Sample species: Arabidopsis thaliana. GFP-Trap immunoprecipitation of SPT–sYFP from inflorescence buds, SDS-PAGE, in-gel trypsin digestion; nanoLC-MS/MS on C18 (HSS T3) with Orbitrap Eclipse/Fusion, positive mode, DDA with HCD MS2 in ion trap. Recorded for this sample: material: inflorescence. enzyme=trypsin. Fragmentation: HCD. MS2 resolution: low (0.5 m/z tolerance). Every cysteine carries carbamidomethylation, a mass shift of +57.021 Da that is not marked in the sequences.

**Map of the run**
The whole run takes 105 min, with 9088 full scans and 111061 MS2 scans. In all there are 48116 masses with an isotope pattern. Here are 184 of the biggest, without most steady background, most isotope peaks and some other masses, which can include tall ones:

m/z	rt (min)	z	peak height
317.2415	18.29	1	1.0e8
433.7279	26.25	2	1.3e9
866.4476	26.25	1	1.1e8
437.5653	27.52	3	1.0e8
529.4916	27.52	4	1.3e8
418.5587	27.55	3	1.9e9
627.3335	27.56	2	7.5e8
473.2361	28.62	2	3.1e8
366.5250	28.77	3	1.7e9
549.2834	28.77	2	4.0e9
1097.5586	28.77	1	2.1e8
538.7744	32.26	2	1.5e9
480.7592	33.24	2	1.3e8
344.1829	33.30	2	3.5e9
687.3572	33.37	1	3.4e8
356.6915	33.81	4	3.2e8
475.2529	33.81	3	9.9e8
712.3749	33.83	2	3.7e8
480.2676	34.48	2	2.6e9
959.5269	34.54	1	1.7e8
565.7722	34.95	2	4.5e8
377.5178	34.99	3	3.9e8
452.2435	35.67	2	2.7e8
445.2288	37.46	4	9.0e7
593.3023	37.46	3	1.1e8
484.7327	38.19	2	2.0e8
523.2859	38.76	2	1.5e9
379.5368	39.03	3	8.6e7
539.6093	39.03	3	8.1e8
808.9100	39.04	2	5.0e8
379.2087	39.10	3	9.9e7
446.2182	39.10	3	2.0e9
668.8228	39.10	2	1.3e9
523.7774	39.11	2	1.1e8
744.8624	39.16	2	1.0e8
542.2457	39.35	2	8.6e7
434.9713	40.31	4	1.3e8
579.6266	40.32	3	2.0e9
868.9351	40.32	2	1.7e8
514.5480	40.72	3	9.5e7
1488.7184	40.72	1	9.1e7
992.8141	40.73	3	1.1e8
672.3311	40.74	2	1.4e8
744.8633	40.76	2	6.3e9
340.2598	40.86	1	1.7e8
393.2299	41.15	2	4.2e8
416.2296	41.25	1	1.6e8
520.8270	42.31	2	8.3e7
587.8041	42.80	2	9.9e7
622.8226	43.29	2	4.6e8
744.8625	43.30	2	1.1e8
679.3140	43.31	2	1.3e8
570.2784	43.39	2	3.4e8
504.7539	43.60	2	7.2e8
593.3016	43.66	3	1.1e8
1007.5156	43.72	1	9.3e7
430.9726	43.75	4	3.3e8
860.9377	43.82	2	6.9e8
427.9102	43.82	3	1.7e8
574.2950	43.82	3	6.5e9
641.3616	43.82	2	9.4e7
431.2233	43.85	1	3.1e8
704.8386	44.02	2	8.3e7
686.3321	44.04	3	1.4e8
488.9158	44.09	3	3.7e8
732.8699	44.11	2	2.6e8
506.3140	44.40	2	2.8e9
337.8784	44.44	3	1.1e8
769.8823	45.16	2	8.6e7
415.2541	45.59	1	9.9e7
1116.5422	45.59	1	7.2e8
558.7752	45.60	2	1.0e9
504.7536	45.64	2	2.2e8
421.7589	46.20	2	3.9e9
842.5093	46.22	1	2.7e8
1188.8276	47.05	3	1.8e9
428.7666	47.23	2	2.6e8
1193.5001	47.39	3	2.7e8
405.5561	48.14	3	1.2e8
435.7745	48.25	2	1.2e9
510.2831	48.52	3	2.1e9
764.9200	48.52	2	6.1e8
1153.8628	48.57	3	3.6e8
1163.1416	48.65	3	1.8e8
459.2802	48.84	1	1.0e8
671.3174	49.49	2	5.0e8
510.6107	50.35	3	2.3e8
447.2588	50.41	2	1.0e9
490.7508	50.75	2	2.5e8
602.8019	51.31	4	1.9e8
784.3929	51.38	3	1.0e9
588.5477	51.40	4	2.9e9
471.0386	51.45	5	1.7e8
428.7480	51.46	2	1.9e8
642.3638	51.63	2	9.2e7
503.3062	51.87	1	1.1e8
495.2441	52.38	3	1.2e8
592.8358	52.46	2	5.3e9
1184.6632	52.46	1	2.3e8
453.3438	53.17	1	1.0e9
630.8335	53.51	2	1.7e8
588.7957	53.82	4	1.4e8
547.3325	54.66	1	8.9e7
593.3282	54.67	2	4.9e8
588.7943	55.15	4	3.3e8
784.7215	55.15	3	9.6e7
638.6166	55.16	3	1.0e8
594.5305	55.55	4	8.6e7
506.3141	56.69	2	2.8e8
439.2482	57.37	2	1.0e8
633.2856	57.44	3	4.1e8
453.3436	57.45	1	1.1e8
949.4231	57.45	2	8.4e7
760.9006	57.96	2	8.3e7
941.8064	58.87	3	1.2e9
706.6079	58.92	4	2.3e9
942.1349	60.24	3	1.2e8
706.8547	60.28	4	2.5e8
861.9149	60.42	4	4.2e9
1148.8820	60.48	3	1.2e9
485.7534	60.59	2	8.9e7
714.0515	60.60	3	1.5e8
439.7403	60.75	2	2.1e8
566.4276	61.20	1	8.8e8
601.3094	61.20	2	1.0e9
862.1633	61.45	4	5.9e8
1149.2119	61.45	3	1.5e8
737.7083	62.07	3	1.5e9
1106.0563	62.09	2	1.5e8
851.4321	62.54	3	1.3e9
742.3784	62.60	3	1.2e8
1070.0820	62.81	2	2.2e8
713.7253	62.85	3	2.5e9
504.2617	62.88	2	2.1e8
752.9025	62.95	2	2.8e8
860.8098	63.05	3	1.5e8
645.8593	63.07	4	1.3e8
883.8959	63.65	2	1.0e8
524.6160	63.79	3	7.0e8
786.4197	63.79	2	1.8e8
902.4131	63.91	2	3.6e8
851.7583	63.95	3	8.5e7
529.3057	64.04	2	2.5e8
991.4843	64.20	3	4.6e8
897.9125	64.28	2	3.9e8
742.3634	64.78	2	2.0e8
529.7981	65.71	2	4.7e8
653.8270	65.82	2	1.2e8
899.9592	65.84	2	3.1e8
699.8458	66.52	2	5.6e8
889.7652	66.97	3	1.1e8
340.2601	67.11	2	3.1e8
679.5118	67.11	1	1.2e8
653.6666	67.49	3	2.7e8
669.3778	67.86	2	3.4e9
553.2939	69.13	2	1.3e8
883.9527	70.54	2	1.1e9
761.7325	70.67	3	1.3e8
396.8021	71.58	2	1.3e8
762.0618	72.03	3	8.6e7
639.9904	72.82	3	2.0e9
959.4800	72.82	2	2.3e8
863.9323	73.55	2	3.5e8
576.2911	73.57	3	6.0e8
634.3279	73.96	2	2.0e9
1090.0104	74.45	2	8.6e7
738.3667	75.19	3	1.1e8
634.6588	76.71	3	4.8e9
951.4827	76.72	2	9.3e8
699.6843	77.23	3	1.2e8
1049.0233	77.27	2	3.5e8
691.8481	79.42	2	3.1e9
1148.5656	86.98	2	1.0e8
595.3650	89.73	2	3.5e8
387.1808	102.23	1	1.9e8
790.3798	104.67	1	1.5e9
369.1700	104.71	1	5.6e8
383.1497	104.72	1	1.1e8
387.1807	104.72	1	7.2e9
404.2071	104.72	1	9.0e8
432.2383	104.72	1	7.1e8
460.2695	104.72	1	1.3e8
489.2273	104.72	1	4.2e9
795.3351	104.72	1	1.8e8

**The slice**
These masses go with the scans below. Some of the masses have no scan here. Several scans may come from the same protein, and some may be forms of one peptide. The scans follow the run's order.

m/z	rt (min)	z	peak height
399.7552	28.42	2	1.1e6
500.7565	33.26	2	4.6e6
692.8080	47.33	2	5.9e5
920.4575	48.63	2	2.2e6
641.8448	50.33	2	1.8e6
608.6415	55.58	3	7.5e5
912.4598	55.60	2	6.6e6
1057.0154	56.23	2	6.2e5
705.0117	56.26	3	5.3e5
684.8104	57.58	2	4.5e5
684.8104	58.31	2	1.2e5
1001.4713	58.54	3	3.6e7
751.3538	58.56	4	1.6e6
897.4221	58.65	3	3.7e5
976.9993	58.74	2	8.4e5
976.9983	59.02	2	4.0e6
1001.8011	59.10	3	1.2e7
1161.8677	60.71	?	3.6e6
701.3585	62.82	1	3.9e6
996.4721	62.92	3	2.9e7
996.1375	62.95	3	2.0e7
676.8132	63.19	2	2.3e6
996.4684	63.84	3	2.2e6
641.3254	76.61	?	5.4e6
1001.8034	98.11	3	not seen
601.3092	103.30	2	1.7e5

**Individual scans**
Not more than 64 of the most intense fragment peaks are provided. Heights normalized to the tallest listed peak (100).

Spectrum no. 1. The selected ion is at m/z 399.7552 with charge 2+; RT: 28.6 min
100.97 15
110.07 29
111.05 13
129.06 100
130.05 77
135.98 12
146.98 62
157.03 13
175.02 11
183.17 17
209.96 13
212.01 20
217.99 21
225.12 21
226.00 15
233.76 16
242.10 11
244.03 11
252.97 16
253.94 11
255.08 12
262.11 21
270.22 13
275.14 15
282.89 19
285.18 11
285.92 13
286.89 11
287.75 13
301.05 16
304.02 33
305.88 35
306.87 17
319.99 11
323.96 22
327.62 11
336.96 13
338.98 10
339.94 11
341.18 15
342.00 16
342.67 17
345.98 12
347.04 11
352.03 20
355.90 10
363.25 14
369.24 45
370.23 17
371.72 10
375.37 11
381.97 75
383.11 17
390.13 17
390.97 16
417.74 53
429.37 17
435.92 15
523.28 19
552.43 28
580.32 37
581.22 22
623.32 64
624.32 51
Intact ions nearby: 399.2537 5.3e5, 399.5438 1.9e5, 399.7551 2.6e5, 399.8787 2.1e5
Fragment matches: 146.98 -> y1 +K | 217.99 -> y2 +A | 275.14 -> y3 +G | 429.37 -> y5 +PG | 270.22 -> b2 +RI | 369.24 -> b3 +V | 523.28 -> b5 +PG | 580.32 -> b6 +G | 242.10 -> a2 | 341.18 -> a3 | 129.06 -> a1 or y1-H2O | 390.13 -> precursor-H2O++
Ranking: {"RIVPGGAK with an M+1 precursor": "very high"}

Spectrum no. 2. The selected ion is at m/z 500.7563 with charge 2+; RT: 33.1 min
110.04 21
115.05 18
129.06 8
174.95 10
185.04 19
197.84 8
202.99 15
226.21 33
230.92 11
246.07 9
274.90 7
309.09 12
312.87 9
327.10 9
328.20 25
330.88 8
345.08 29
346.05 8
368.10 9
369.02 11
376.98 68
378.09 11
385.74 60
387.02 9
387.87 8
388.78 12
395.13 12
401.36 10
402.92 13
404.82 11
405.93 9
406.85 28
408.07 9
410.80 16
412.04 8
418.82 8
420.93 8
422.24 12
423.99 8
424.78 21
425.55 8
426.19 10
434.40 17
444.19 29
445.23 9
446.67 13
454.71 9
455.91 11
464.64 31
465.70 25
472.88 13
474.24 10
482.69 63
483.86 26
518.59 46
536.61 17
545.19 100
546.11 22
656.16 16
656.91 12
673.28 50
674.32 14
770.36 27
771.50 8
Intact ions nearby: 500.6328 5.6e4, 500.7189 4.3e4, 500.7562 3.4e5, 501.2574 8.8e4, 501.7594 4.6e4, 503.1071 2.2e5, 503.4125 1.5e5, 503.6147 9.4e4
Fragment matches: 174.95 -> y1 +R | 246.07 -> y2 +A | 345.08 -> y3 +V | 444.19 -> y4 +V | 545.19 -> y5 +T | 673.28 -> y6 +Q | 770.36 -> y7 +P | 385.74 -> y7++ | 230.92 -> b2 +DD | 656.16 -> b6 | 327.10 -> y3-H2O | 202.99 -> a2 | 445.23 -> y4 13C | 546.11 -> y5 13C | 674.32 -> y6 13C | 771.50 -> y7 13C
Ranking: {"DDPQTVVAR": "very high"}

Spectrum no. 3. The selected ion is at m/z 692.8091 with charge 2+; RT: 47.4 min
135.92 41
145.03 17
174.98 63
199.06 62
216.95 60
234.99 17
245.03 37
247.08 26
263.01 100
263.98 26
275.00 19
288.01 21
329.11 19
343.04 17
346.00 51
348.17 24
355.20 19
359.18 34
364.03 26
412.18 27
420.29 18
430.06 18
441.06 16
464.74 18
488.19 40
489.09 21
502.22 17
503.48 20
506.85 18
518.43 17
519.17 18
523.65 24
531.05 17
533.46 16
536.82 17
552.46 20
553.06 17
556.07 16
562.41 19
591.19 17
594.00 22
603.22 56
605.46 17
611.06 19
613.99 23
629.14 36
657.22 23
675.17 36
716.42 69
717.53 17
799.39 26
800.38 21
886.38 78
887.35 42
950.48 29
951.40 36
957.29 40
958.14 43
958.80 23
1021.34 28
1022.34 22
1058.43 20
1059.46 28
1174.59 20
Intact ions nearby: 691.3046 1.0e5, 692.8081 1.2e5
Fragment matches: 174.98 -> y1 +R | 288.01 -> y2 +I | 359.18 -> y3 +A | 488.19 -> y4 +E | 603.22 -> y5 +D | 716.42 -> y6 +L | 950.48 -> y8 +SM(+15.99) | 1021.34 -> y9 +A | 263.01 -> b2 +M(+15.99)D | 364.03 -> b3 +T | 245.03 -> b2-H2O | 346.00 -> b3-H2O | 234.99 -> a2 | 717.53 -> y6 13C | 1022.34 -> y9 13C
Ranking: {"M(+15.99)DTASM(+15.99)LDEAIR": "very high"}

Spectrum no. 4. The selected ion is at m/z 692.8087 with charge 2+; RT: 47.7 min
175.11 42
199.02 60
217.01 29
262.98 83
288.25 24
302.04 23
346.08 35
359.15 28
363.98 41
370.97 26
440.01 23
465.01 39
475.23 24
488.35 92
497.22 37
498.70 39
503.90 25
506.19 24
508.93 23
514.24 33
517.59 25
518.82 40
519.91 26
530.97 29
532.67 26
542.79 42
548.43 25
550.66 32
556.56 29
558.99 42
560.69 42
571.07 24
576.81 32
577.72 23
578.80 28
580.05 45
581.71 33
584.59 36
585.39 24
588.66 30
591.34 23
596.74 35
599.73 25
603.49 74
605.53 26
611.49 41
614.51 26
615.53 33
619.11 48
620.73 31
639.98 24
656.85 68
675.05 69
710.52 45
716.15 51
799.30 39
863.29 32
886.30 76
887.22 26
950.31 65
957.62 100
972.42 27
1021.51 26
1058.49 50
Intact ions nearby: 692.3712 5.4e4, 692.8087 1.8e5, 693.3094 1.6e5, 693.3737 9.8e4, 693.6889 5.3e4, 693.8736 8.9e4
The same precursor as scan 3 and at about the same time. The peaks in common include scan 3's b3, y1, y2, y3, y4, y6, y8 and y9.
Fragment matches: 175.11 -> y1 +R | 288.25 -> y2 +I | 359.15 -> y3 +A | 488.35 -> y4 +E | 716.15 -> y6 +LD | 863.29 -> y7 +M(+15.99) | 950.31 -> y8 +S | 1021.51 -> y9 +A | 262.98 -> b2 +M(+15.99)D | 363.98 -> b3 +T | 346.08 -> b3-H2O | 503.90 -> b5-H2O
Ranking: {"M(+15.99)DTASM(+15.99)LDEAIR": "very high"}

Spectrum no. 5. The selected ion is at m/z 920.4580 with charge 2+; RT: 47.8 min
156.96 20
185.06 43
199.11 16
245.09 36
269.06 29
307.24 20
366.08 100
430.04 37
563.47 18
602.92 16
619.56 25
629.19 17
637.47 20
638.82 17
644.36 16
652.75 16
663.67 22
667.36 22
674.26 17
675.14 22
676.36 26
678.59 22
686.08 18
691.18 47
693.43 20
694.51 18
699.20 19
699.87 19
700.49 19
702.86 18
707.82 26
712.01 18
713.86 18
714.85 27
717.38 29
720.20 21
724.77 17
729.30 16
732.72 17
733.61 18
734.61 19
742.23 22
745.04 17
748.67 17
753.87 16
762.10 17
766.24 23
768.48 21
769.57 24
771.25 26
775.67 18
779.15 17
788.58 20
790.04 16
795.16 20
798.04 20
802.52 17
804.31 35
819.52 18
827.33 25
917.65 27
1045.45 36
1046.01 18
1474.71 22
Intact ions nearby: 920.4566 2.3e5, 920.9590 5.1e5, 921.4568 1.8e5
Fragment matches: 269.06 -> y2 +SY | 366.08 -> y3 +P | 795.16 -> y7 | 676.36 -> b6 | 804.31 -> b7 +Q | 1045.45 -> b10 +IGA | 1474.71 -> b14 | 199.11 -> a2
Ranking: {"ILQPHSQIGAPM(+15.99)ANPSY": "low"}

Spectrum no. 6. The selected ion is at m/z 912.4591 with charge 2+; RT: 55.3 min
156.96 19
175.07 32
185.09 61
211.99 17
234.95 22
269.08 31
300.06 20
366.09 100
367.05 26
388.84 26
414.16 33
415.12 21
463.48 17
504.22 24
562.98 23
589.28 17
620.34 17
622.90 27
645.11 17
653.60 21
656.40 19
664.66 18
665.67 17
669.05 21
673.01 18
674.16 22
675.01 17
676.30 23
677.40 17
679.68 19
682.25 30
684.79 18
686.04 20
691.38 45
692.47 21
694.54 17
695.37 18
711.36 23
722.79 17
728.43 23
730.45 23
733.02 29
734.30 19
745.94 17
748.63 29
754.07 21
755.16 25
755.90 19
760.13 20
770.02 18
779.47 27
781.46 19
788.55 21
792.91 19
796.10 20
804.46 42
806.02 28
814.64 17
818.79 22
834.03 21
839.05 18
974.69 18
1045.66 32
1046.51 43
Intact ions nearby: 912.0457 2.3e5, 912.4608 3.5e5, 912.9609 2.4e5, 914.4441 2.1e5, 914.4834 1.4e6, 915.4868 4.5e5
Fragment matches: 269.08 -> y2 +SY | 366.09 -> y3 +P | 682.25 -> y6 +MAN | 589.28 -> b5 | 676.30 -> b6 +S | 804.46 -> b7 +Q | 1045.66 -> b10 +IGA | 367.05 -> y3 13C
Ranking: {"ILQPHSQIGAPMANPSY": "very high"}

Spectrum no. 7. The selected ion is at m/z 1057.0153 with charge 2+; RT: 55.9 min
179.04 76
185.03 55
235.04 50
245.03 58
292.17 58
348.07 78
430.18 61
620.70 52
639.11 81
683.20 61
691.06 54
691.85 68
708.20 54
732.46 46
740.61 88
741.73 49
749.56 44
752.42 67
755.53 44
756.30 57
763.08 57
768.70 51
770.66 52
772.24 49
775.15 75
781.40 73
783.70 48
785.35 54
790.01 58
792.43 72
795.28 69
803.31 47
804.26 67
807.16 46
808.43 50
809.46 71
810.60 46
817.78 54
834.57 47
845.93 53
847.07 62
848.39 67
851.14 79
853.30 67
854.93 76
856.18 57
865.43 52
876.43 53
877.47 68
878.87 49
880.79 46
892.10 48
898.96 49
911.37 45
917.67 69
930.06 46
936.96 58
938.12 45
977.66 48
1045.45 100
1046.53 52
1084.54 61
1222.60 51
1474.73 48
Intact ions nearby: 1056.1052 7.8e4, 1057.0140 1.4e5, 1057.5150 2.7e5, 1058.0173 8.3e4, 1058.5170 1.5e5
Fragment matches: 179.04 -> y1 +C | 292.17 -> y2 +L | 639.11 -> y5 +PSY | 804.26 -> b7 | 1045.45 -> b10 +IGA | 1474.73 -> b14 | 1046.53 -> b10 13C
Ranking: {"ILQPHSQIGAPM(+15.99)ANPSYLC": "moderate"}

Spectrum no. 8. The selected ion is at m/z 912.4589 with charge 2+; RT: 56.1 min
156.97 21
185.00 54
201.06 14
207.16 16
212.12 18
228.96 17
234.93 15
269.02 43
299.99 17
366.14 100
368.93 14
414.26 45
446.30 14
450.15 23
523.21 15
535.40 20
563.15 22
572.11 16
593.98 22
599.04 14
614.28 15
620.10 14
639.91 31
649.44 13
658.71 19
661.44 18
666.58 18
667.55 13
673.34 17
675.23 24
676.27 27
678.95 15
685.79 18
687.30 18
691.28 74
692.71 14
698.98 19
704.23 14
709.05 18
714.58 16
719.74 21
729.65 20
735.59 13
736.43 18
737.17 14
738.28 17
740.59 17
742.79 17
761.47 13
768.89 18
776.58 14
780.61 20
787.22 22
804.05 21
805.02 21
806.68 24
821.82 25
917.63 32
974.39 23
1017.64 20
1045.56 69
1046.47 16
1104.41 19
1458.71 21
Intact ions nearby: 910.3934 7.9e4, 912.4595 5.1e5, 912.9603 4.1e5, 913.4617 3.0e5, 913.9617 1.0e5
The same precursor as scan 6. The peaks in common include that scan's b6, b10, y2 and y3.
Fragment matches: 269.02 -> y2 +SY | 366.14 -> y3 +P | 676.27 -> b6 | 917.63 -> b8 +QI | 974.39 -> b9 +G | 1045.56 -> b10 +A | 523.21 -> b10++ | 1458.71 -> b14 | 821.82 -> b16++ +PS | 1046.47 -> b10 13C
Ranking: {"ILQPHSQIGAPMANPSY": "very high"}

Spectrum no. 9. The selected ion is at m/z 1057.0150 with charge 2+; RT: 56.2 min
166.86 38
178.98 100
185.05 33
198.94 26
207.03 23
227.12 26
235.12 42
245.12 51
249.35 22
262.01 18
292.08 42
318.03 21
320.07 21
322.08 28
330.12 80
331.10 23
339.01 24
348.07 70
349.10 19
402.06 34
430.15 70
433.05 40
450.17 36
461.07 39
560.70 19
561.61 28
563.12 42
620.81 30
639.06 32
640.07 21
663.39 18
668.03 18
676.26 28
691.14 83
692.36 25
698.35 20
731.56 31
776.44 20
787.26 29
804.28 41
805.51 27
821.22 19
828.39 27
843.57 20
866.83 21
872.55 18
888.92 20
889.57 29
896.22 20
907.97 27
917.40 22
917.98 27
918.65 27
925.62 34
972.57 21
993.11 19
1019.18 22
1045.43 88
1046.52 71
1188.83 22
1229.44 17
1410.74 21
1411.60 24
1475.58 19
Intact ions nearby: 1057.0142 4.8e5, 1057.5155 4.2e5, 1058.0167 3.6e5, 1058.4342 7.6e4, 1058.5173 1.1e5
Relative to scan 6, the neutral mass is about 289.11 Da heavier. The peaks in common include scan 6's b6, b7 and b10.
Fragment matches: 178.98 -> y1 +C | 292.08 -> y2 +L | 639.06 -> y5 +PSY | 227.12 -> b2 +IL | 676.26 -> b6 | 804.28 -> b7 +Q | 917.40 -> b8 +I | 1045.43 -> b10 +GA | 787.26 -> b7-NH3 | 198.94 -> a2 | 776.44 -> a7 | 1046.52 -> b10 13C
Ranking: {"ILQPHSQIGAPM(+15.99)ANPSYLC": "high"}

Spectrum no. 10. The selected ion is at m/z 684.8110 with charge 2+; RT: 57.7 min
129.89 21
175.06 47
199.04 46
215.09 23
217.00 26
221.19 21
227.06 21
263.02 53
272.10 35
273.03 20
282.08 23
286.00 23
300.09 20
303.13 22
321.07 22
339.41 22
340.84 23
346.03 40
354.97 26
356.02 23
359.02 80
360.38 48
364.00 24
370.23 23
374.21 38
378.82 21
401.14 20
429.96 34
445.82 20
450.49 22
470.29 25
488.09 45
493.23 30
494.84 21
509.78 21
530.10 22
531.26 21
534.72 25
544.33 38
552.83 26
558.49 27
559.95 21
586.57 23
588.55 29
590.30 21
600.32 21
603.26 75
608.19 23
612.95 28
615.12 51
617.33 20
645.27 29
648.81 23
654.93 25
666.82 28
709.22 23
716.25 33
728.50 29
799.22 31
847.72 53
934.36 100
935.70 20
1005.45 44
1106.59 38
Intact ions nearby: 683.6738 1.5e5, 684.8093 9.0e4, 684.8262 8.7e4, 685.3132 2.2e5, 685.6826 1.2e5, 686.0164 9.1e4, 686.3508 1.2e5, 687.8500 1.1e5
Compared with scan 4, the neutral mass is about 16.00 Da lighter. Shared peaks include scan 4's b2, b3, y1, y4 and y6. Moved by the same mass: scan 4's y7 to 847.72, y8 to 934.36, y9 to 1005.45.
Fragment matches: 175.06 -> y1 +R | 488.09 -> y4 +EAI | 603.26 -> y5 +D | 716.25 -> y6 +L | 847.72 -> y7 +M | 934.36 -> y8 +S | 1005.45 -> y9 +A | 1106.59 -> y10 +T | 263.02 -> b2 +M(+15.99)D | 364.00 -> b3 +T | 470.29 -> y4-H2O | 346.03 -> b3-H2O | 359.02 -> y3 or y6++
Ranking: {"M(+15.99)DTASMLDEAIR": "very high"}

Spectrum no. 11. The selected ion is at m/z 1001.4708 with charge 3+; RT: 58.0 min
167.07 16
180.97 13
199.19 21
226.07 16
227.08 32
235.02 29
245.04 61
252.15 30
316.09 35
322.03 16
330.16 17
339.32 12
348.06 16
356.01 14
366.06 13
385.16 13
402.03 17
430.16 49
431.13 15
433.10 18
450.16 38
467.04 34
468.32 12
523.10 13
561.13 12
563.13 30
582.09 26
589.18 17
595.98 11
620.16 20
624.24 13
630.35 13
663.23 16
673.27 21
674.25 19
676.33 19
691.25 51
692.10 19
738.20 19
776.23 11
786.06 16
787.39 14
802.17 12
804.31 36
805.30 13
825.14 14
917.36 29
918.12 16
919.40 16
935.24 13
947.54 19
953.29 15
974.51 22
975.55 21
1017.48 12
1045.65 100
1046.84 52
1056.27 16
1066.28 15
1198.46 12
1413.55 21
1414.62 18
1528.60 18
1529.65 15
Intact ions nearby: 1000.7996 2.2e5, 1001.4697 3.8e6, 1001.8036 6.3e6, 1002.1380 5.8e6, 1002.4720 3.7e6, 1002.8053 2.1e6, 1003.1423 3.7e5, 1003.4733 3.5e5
Relative to scan 9, the neutral mass is about 889.38 Da heavier. Recurring here: that scan's b2, b6, b7, b8 and b10. Moved by the same mass: that scan's y5 to 1528.60 (y12 here).
Fragment matches: 582.09 -> y5 | 1528.60 -> y12 | 227.08 -> b2 +IL | 589.18 -> b5 +QPH | 676.33 -> b6 +S | 804.31 -> b7 +Q | 917.36 -> b8 +I | 974.51 -> b9 +G | 1045.65 -> b10 +A | 738.20 -> b14++ | 226.07 -> y2-H2O | 1413.55 -> y11-H2O | 1198.46 -> y21-H2O++ | 787.39 -> b7-NH3 | 199.19 -> a2 | 1017.48 -> a10 | 805.30 -> b7 13C | 1046.84 -> b10 13C | 1414.62 -> y11-H2O 13C | 1529.65 -> y12 13C
Ranking: {"ILQPHSQIGAPM(+15.99)ANPSYLCYYHNSQP": "high"}

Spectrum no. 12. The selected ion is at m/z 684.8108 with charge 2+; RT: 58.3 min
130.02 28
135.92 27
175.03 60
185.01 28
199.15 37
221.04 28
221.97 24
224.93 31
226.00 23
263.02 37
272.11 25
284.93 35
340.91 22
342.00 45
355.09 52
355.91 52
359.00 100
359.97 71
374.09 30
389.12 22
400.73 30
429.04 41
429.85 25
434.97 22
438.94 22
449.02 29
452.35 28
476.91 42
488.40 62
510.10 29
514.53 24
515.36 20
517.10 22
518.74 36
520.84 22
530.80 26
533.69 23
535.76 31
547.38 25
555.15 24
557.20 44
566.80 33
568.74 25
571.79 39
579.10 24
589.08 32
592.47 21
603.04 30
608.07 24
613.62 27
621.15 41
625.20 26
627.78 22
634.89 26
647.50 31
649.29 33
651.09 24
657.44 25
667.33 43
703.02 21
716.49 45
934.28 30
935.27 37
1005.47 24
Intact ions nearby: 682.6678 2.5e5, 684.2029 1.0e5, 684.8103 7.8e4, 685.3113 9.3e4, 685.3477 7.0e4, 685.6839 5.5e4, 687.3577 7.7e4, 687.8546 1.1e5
The same precursor as scan 10. Shared peaks include that scan's b2, y1, y4, y6, y8 and y9.
Fragment matches: 175.03 -> y1 +R | 488.40 -> y4 +EAI | 716.49 -> y6 +LD | 934.28 -> y8 +SM | 1005.47 -> y9 +A | 263.02 -> b2 +M(+15.99)D | 434.97 -> b4 +TA | 359.00 -> y3 or y6++
Ranking: {"M(+15.99)DTASMLDEAIR": "very high"}

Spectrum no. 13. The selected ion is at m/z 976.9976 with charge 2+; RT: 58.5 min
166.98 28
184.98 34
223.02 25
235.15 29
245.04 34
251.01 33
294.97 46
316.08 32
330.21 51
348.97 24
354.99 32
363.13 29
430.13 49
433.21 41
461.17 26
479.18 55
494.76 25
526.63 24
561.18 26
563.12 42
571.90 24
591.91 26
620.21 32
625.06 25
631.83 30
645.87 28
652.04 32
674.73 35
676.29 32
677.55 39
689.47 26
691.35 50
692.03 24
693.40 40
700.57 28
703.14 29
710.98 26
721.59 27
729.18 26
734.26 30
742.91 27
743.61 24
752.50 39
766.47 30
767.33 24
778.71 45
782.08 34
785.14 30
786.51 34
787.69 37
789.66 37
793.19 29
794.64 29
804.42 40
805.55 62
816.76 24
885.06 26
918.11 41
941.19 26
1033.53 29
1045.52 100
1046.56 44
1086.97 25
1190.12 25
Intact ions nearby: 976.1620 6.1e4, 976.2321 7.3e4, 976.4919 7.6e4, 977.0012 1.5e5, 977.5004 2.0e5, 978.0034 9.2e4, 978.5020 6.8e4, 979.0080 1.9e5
Relative to scan 9, the neutral mass is about 160.03 Da lighter. Recurring here: that scan's b6, b7 and b10. Shifted by that mass: that scan's y5 to 479.18 (y4 here).
Fragment matches: 294.97 -> y2 +YL | 479.18 -> y4 +PS | 676.29 -> b6 | 804.42 -> b7 +Q | 1045.52 -> b10 +IGA | 571.90 -> b11++ +P | 461.17 -> y4-H2O | 786.51 -> b15++ or b7-H2O | 1046.56 -> b10 13C
Ranking: {"ILQPHSQIGAPM(+15.99)ANPSYL": "moderate"}

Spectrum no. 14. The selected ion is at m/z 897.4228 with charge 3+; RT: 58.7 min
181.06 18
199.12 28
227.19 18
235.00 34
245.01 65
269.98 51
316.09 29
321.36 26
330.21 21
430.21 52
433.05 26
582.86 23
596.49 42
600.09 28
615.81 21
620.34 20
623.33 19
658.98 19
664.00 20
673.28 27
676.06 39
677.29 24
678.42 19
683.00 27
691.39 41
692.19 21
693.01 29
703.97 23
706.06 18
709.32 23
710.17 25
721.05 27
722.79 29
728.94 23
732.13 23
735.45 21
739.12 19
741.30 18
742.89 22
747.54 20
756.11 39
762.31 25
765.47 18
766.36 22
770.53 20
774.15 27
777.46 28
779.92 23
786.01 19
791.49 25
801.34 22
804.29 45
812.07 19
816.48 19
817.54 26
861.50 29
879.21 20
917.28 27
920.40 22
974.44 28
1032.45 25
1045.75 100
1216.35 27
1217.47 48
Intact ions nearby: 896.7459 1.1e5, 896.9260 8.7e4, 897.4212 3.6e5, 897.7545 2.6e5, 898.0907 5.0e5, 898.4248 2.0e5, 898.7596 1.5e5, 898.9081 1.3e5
Compared with scan 11, the neutral mass is about 312.14 Da lighter. The peaks in common include scan 11's b7, b8 and b9. Moved by the same mass: scan 11's y5 to 269.98 (y2 here), y12 to 1216.35 (y9 here).
Fragment matches: 269.98 -> y2 +HN | 433.05 -> y3 +Y | 756.11 -> y5 +CY | 1216.35 -> y9 | 804.29 -> b7 | 917.28 -> b8 +I | 974.44 -> b9 +G | 739.12 -> y5-NH3 | 728.94 -> b14-H2O++ | 777.46 -> b15-H2O++ | 199.12 -> a2
Ranking: {"ILQPHSQIGAPM(+15.99)ANPSYLCYYHN": "very high"}

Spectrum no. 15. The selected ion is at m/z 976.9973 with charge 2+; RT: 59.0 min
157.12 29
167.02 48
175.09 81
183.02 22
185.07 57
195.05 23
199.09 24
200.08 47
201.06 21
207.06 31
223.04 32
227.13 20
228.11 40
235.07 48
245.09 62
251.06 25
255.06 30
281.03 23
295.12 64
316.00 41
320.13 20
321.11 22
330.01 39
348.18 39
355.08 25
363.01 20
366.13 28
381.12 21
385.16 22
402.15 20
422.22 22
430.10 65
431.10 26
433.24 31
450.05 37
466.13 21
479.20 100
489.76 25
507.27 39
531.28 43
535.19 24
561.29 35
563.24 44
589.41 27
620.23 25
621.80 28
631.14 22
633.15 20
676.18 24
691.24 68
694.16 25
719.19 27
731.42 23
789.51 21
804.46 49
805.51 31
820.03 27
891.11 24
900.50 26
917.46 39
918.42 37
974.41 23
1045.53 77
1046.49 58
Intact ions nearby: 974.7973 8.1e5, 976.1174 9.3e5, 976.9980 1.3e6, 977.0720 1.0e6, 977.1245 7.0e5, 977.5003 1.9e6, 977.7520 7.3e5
Compared with scan 9, the neutral mass is about 160.04 Da lighter. The peaks in common include that scan's b2, b7, b8 and b10. Shifted by that mass: scan 9's y5 to 479.20 (y4 here).
Fragment matches: 295.12 -> y2 +YL | 479.20 -> y4 +PS | 227.13 -> b2 +IL | 355.08 -> b3 +Q | 589.41 -> b5 +PH | 804.46 -> b7 +SQ | 917.46 -> b8 +I | 974.41 -> b9 +G | 1045.53 -> b10 +A | 900.50 -> b8-NH3 | 199.09 -> a2 | 561.29 -> a5 | 805.51 -> b7 13C | 1046.49 -> b10 13C
Ranking: {"ILQPHSQIGAPM(+15.99)ANPSYL": "very high"}

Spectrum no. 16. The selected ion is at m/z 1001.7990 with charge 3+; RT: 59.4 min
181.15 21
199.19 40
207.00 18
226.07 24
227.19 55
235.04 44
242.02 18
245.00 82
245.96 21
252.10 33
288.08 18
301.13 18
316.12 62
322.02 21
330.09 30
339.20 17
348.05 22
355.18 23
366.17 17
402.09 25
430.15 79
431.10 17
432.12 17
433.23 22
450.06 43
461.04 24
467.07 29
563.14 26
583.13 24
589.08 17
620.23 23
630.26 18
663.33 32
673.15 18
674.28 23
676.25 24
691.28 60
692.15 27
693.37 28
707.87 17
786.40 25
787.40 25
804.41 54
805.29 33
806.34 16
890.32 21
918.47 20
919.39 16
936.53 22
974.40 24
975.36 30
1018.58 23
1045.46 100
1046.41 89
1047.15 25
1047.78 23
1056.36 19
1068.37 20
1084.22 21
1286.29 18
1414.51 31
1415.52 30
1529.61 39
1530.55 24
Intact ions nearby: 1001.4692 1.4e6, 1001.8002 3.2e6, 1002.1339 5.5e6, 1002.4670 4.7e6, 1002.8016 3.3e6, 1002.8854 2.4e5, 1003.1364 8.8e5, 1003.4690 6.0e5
Relative to scan 11, this peptide measures about 0.98 Da heavier. The peaks in common include scan 11's b2, b6, b7, b9 and b10.
Fragment matches: 583.13 -> y5 | 1529.61 -> y12 | 227.19 -> b2 +IL | 355.18 -> b3 +Q | 676.25 -> b6 +PHS | 804.41 -> b7 +Q | 974.40 -> b9 +IG | 1045.46 -> b10 +A | 226.07 -> y2-H2O | 199.19 -> a2 | 786.40 -> b15++ or b7-H2O | 805.29 -> b7 13C | 1530.55 -> y12 13C
Ranking: {"ILQPHSQIGAPM(+15.99)ANPSYLCYYHN(+0.98)SQP": "low", "ILQPHSQIGAPM(+15.99)ANPSYLCYYHNSQ(+0.98)P": "very low", "ILQPHSQIGAPM(+15.99)ADPSYLCYYHNSQP": "very low"}

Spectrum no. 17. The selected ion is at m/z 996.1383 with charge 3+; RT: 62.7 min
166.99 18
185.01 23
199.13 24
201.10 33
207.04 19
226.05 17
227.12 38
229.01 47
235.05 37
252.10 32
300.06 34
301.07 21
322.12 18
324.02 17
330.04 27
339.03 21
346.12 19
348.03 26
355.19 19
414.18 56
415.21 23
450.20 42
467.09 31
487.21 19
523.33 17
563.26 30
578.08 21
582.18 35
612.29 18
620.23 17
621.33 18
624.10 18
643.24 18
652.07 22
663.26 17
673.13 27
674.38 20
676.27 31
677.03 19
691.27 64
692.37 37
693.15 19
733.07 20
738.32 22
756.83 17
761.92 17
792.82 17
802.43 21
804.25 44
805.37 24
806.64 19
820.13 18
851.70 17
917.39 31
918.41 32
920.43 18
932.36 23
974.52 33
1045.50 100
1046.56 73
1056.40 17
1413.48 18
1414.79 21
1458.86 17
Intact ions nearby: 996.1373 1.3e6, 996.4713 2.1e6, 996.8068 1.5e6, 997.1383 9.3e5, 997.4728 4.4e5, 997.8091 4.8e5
Compared with scan 11, the neutral mass is about 16.00 Da lighter. The peaks in common include that scan's b2, b6, b7, b8, b9, b10 and y5.
Fragment matches: 582.18 -> y5 | 227.12 -> b2 +IL | 355.19 -> b3 +Q | 676.27 -> b6 +PHS | 804.25 -> b7 +Q | 917.39 -> b8 +I | 974.52 -> b9 +G | 1045.50 -> b10 +A | 523.33 -> b10++ | 226.05 -> y2-H2O | 1413.48 -> y11-H2O | 199.13 -> a2 | 673.13 -> b13++ or y10++ | 805.37 -> b7 13C | 1046.56 -> b10 13C
Ranking: {"ILQPHSQIGAPMANPSYLCYYHNSQP": "high"}

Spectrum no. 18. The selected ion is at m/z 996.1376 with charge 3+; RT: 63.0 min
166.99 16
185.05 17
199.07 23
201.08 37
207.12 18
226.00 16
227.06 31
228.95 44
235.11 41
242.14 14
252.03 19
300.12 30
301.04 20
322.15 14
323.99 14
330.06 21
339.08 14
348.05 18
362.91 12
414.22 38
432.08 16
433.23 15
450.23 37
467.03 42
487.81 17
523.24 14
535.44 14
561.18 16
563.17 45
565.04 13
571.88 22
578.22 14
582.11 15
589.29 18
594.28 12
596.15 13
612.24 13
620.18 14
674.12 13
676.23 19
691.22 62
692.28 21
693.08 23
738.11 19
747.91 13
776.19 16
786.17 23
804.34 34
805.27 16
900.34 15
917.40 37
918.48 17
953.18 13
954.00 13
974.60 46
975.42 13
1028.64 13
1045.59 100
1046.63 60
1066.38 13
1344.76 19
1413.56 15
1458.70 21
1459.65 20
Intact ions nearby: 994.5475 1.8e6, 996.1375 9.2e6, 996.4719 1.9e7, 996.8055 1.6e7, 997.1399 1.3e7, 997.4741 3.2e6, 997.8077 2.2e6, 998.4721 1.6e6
The same precursor as scan 17 and at about the same time. Shared peaks include that scan's b2, b6, b7, b8, b9, b10, b10++ and y5.
Fragment matches: 582.11 -> y5 | 227.06 -> b2 +IL | 589.29 -> b5 +QPH | 676.23 -> b6 +S | 339.08 -> b6++ | 804.34 -> b7 +Q | 917.40 -> b8 +I | 974.60 -> b9 +G | 487.81 -> b9++ | 1045.59 -> b10 +A | 523.24 -> b10++ | 571.88 -> b11++ +P | 1344.76 -> b13 +MA | 1458.70 -> b14 +N | 1413.56 -> y11-H2O | 900.34 -> b8-NH3 | 199.07 -> a2 | 805.27 -> b7 13C | 918.48 -> b8 13C | 975.42 -> b9 13C | 1046.63 -> b10 13C | 1459.65 -> b14 13C
Ranking: {"ILQPHSQIGAPMANPSYLCYYHNSQP": "high"}

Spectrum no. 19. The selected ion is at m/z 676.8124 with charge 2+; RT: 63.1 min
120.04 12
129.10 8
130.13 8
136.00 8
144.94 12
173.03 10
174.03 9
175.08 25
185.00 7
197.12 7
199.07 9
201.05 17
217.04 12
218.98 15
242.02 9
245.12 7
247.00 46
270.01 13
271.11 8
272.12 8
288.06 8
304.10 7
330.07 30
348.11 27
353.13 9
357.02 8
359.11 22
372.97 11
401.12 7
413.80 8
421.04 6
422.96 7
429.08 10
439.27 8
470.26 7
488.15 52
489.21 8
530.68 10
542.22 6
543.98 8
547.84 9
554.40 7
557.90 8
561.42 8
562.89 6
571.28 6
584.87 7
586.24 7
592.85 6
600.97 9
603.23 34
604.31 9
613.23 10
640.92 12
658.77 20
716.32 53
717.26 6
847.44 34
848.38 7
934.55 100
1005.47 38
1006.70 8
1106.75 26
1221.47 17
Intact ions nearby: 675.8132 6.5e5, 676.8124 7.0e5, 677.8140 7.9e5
Relative to scan 12, the neutral mass is about 16.00 Da lighter. Recurring here: that scan's y1, y6, y8 and y9. Moved by the same mass: that scan's b2 to 247.00.
Fragment matches: 175.08 -> y1 +R | 288.06 -> y2 +I | 359.11 -> y3 +A | 603.23 -> y5 +DE | 716.32 -> y6 +L | 847.44 -> y7 +M | 934.55 -> y8 +S | 1005.47 -> y9 +A | 1221.47 -> y11 +DT | 247.00 -> b2 +MD | 348.11 -> b3 +T | 470.26 -> y4-H2O | 586.24 -> y5-NH3 | 330.07 -> b3-H2O | 401.12 -> b4-H2O | 218.98 -> a2 | 488.15 -> y4 or b5-H2O | 604.31 -> y5 13C | 717.26 -> y6 13C | 848.38 -> y7 13C
Ranking: {"MDTASMLDEAIR": "very high"}

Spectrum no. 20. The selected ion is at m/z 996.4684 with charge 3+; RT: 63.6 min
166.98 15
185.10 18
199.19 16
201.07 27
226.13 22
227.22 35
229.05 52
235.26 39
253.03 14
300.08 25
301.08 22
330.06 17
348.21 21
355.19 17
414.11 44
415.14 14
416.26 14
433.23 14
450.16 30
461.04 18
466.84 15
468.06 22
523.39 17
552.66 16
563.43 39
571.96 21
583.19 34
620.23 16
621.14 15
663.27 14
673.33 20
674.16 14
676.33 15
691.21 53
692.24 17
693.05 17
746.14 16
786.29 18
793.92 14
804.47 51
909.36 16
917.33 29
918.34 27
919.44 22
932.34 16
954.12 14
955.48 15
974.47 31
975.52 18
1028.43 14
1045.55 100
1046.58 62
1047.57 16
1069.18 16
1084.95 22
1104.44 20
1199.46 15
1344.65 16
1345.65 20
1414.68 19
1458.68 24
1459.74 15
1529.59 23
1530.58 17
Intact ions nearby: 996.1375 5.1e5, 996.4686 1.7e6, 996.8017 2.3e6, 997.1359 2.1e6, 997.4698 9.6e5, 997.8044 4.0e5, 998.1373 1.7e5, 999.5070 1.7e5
Compared with scan 17, the neutral mass is about 0.99 Da heavier. Shared peaks include that scan's b2, b3, b6, b7, b8, b9, b10 and b10++.
Fragment matches: 583.19 -> y5 | 746.14 -> y6 +Y | 909.36 -> y7 +Y | 1345.65 -> y10 +YLC | 1529.59 -> y12 +PS | 227.22 -> b2 +IL | 355.19 -> b3 +Q | 676.33 -> b6 +PHS | 804.47 -> b7 +Q | 917.33 -> b8 +I | 974.47 -> b9 +G | 1045.55 -> b10 +A | 523.39 -> b10++ | 571.96 -> b11++ +P | 1344.65 -> b13 +MA | 1458.68 -> b14 +N | 786.29 -> b7-H2O | 1028.43 -> b10-NH3 | 199.19 -> a2 | 673.33 -> y10++ or b13++ | 975.52 -> b9 13C | 1046.58 -> b10 13C | 1459.74 -> b14 13C | 1530.58 -> y12 13C
Ranking: {"ILQPHSQIGAPMANPSYLCYYHN(+0.98)SQP": "high", "ILQPHSQIGAPMANPSYLCYYHNSQ(+0.98)P": "very low"}
The site of the modification is ambiguous.

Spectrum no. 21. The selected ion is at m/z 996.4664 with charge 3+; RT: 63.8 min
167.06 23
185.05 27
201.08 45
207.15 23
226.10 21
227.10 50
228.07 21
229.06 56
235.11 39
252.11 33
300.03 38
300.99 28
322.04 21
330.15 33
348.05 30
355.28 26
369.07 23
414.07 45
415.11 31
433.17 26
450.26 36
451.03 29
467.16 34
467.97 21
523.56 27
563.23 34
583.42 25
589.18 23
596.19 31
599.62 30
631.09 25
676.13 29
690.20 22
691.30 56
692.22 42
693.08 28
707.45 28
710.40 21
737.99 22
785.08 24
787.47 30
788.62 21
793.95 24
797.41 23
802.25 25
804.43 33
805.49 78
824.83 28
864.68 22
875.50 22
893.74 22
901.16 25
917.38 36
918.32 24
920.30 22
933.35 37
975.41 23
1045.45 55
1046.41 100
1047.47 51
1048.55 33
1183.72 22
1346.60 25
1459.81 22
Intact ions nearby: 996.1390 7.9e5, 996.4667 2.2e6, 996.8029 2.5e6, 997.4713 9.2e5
Fragment matches: 227.10 -> b2 +IL | 355.28 -> b3 +Q | 589.18 -> b5 +PH | 676.13 -> b6 +S | 804.43 -> b7 +Q | 917.38 -> b8 +I | 1045.45 -> b10 +GA | 523.56 -> b10++ | 1459.81 -> b14 | 226.10 -> y2-H2O | 787.47 -> b7-NH3 | 918.32 -> b8 13C
Ranking: {"ILQPHSQIGAPMADPSYLCYYHNSQP": "low", "ILQPHSQ(+0.98)IGAPMANPSYLCYYHNSQP": "very low"}
The evidence is split between these peptides.

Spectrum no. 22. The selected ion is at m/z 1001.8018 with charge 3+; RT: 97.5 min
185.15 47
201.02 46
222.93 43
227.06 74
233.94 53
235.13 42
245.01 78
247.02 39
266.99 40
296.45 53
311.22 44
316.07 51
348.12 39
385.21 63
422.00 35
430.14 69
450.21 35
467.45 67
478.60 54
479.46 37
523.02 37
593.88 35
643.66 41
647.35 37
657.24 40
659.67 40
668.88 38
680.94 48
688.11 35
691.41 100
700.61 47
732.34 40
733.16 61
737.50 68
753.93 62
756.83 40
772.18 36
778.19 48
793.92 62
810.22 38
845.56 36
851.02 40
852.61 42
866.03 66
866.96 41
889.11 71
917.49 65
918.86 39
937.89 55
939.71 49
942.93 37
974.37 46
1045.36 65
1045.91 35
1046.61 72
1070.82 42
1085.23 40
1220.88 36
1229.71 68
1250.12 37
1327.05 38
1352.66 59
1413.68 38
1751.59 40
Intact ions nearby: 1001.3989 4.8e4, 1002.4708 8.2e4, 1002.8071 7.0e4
Fragment matches: no assignments
Ranking: no confident match

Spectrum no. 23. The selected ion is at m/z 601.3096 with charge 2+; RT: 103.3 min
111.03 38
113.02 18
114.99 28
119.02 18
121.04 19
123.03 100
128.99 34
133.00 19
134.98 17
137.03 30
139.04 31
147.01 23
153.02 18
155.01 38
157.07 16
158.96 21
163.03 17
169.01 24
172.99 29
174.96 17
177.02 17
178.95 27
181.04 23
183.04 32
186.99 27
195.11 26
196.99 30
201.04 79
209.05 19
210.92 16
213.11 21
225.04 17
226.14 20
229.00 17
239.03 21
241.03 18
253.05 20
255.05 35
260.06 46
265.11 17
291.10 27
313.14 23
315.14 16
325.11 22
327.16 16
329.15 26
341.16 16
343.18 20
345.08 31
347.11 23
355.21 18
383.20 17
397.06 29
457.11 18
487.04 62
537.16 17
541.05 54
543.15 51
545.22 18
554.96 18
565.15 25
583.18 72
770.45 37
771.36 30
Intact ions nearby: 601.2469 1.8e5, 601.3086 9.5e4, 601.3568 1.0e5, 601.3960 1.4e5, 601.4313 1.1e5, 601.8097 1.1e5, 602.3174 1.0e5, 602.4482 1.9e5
Fragment matches: no assignments
Ranking: no reliable match

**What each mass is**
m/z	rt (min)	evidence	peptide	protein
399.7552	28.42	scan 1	RIVPGGAK with an M+1 precursor	IND
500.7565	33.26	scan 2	DDPQTVVAR	IND
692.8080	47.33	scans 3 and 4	M(+15.99)DTASM(+15.99)LDEAIR	IND (or a close relative)
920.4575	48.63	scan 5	ILQPHSQIGAPM(+15.99)ANPSY (only a guess)	IND, if the peptide is right
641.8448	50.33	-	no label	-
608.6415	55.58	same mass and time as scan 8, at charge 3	ILQPHSQIGAPMANPSY	IND
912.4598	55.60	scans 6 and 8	ILQPHSQIGAPMANPSY	IND
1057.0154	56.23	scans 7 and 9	ILQPHSQIGAPM(+15.99)ANPSYLC	IND
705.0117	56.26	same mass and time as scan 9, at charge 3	ILQPHSQIGAPM(+15.99)ANPSYLC	IND
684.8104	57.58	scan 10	M(+15.99)DTASMLDEAIR	IND (or a close relative)
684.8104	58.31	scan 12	M(+15.99)DTASMLDEAIR	IND (or a close relative)
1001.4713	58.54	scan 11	ILQPHSQIGAPM(+15.99)ANPSYLCYYHNSQP	IND
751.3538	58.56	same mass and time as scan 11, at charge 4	ILQPHSQIGAPM(+15.99)ANPSYLCYYHNSQP	IND
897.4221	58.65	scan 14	ILQPHSQIGAPM(+15.99)ANPSYLCYYHN	IND
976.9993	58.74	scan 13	ILQPHSQIGAPM(+15.99)ANPSYL (uncertain)	IND, if the peptide is right
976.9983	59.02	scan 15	ILQPHSQIGAPM(+15.99)ANPSYL	IND
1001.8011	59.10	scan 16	ILQPHSQIGAPM(+15.99)ANPSYLCYYHN(+0.98)SQP (uncertain)	IND, if the peptide is right
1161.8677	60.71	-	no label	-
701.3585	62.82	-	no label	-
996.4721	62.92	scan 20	ILQPHSQIGAPMANPSYLCYYHN(+0.98)SQP (site uncertain)	IND
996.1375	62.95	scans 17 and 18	ILQPHSQIGAPMANPSYLCYYHNSQP	IND
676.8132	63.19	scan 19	MDTASMLDEAIR	IND (or a close relative)
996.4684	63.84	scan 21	ILQPHSQIGAPMADPSYLCYYHNSQP (uncertain)	-
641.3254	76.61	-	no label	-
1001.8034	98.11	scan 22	no label	-
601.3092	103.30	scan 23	no label	-

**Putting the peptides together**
- Scans 1, 2, 3, 4, 6, 8, 9, 10, 11, 12, 14, 15, 17, 18, 19 and 20: 8 peptides of Transcription factor IND (IND, O81313). These scans cover residues 120-128, 143-162 and 173-198 of its 198 residues. 1 of the peptides could also come from a close relative. Scans 5, 7, 13 and 16 may belong here too.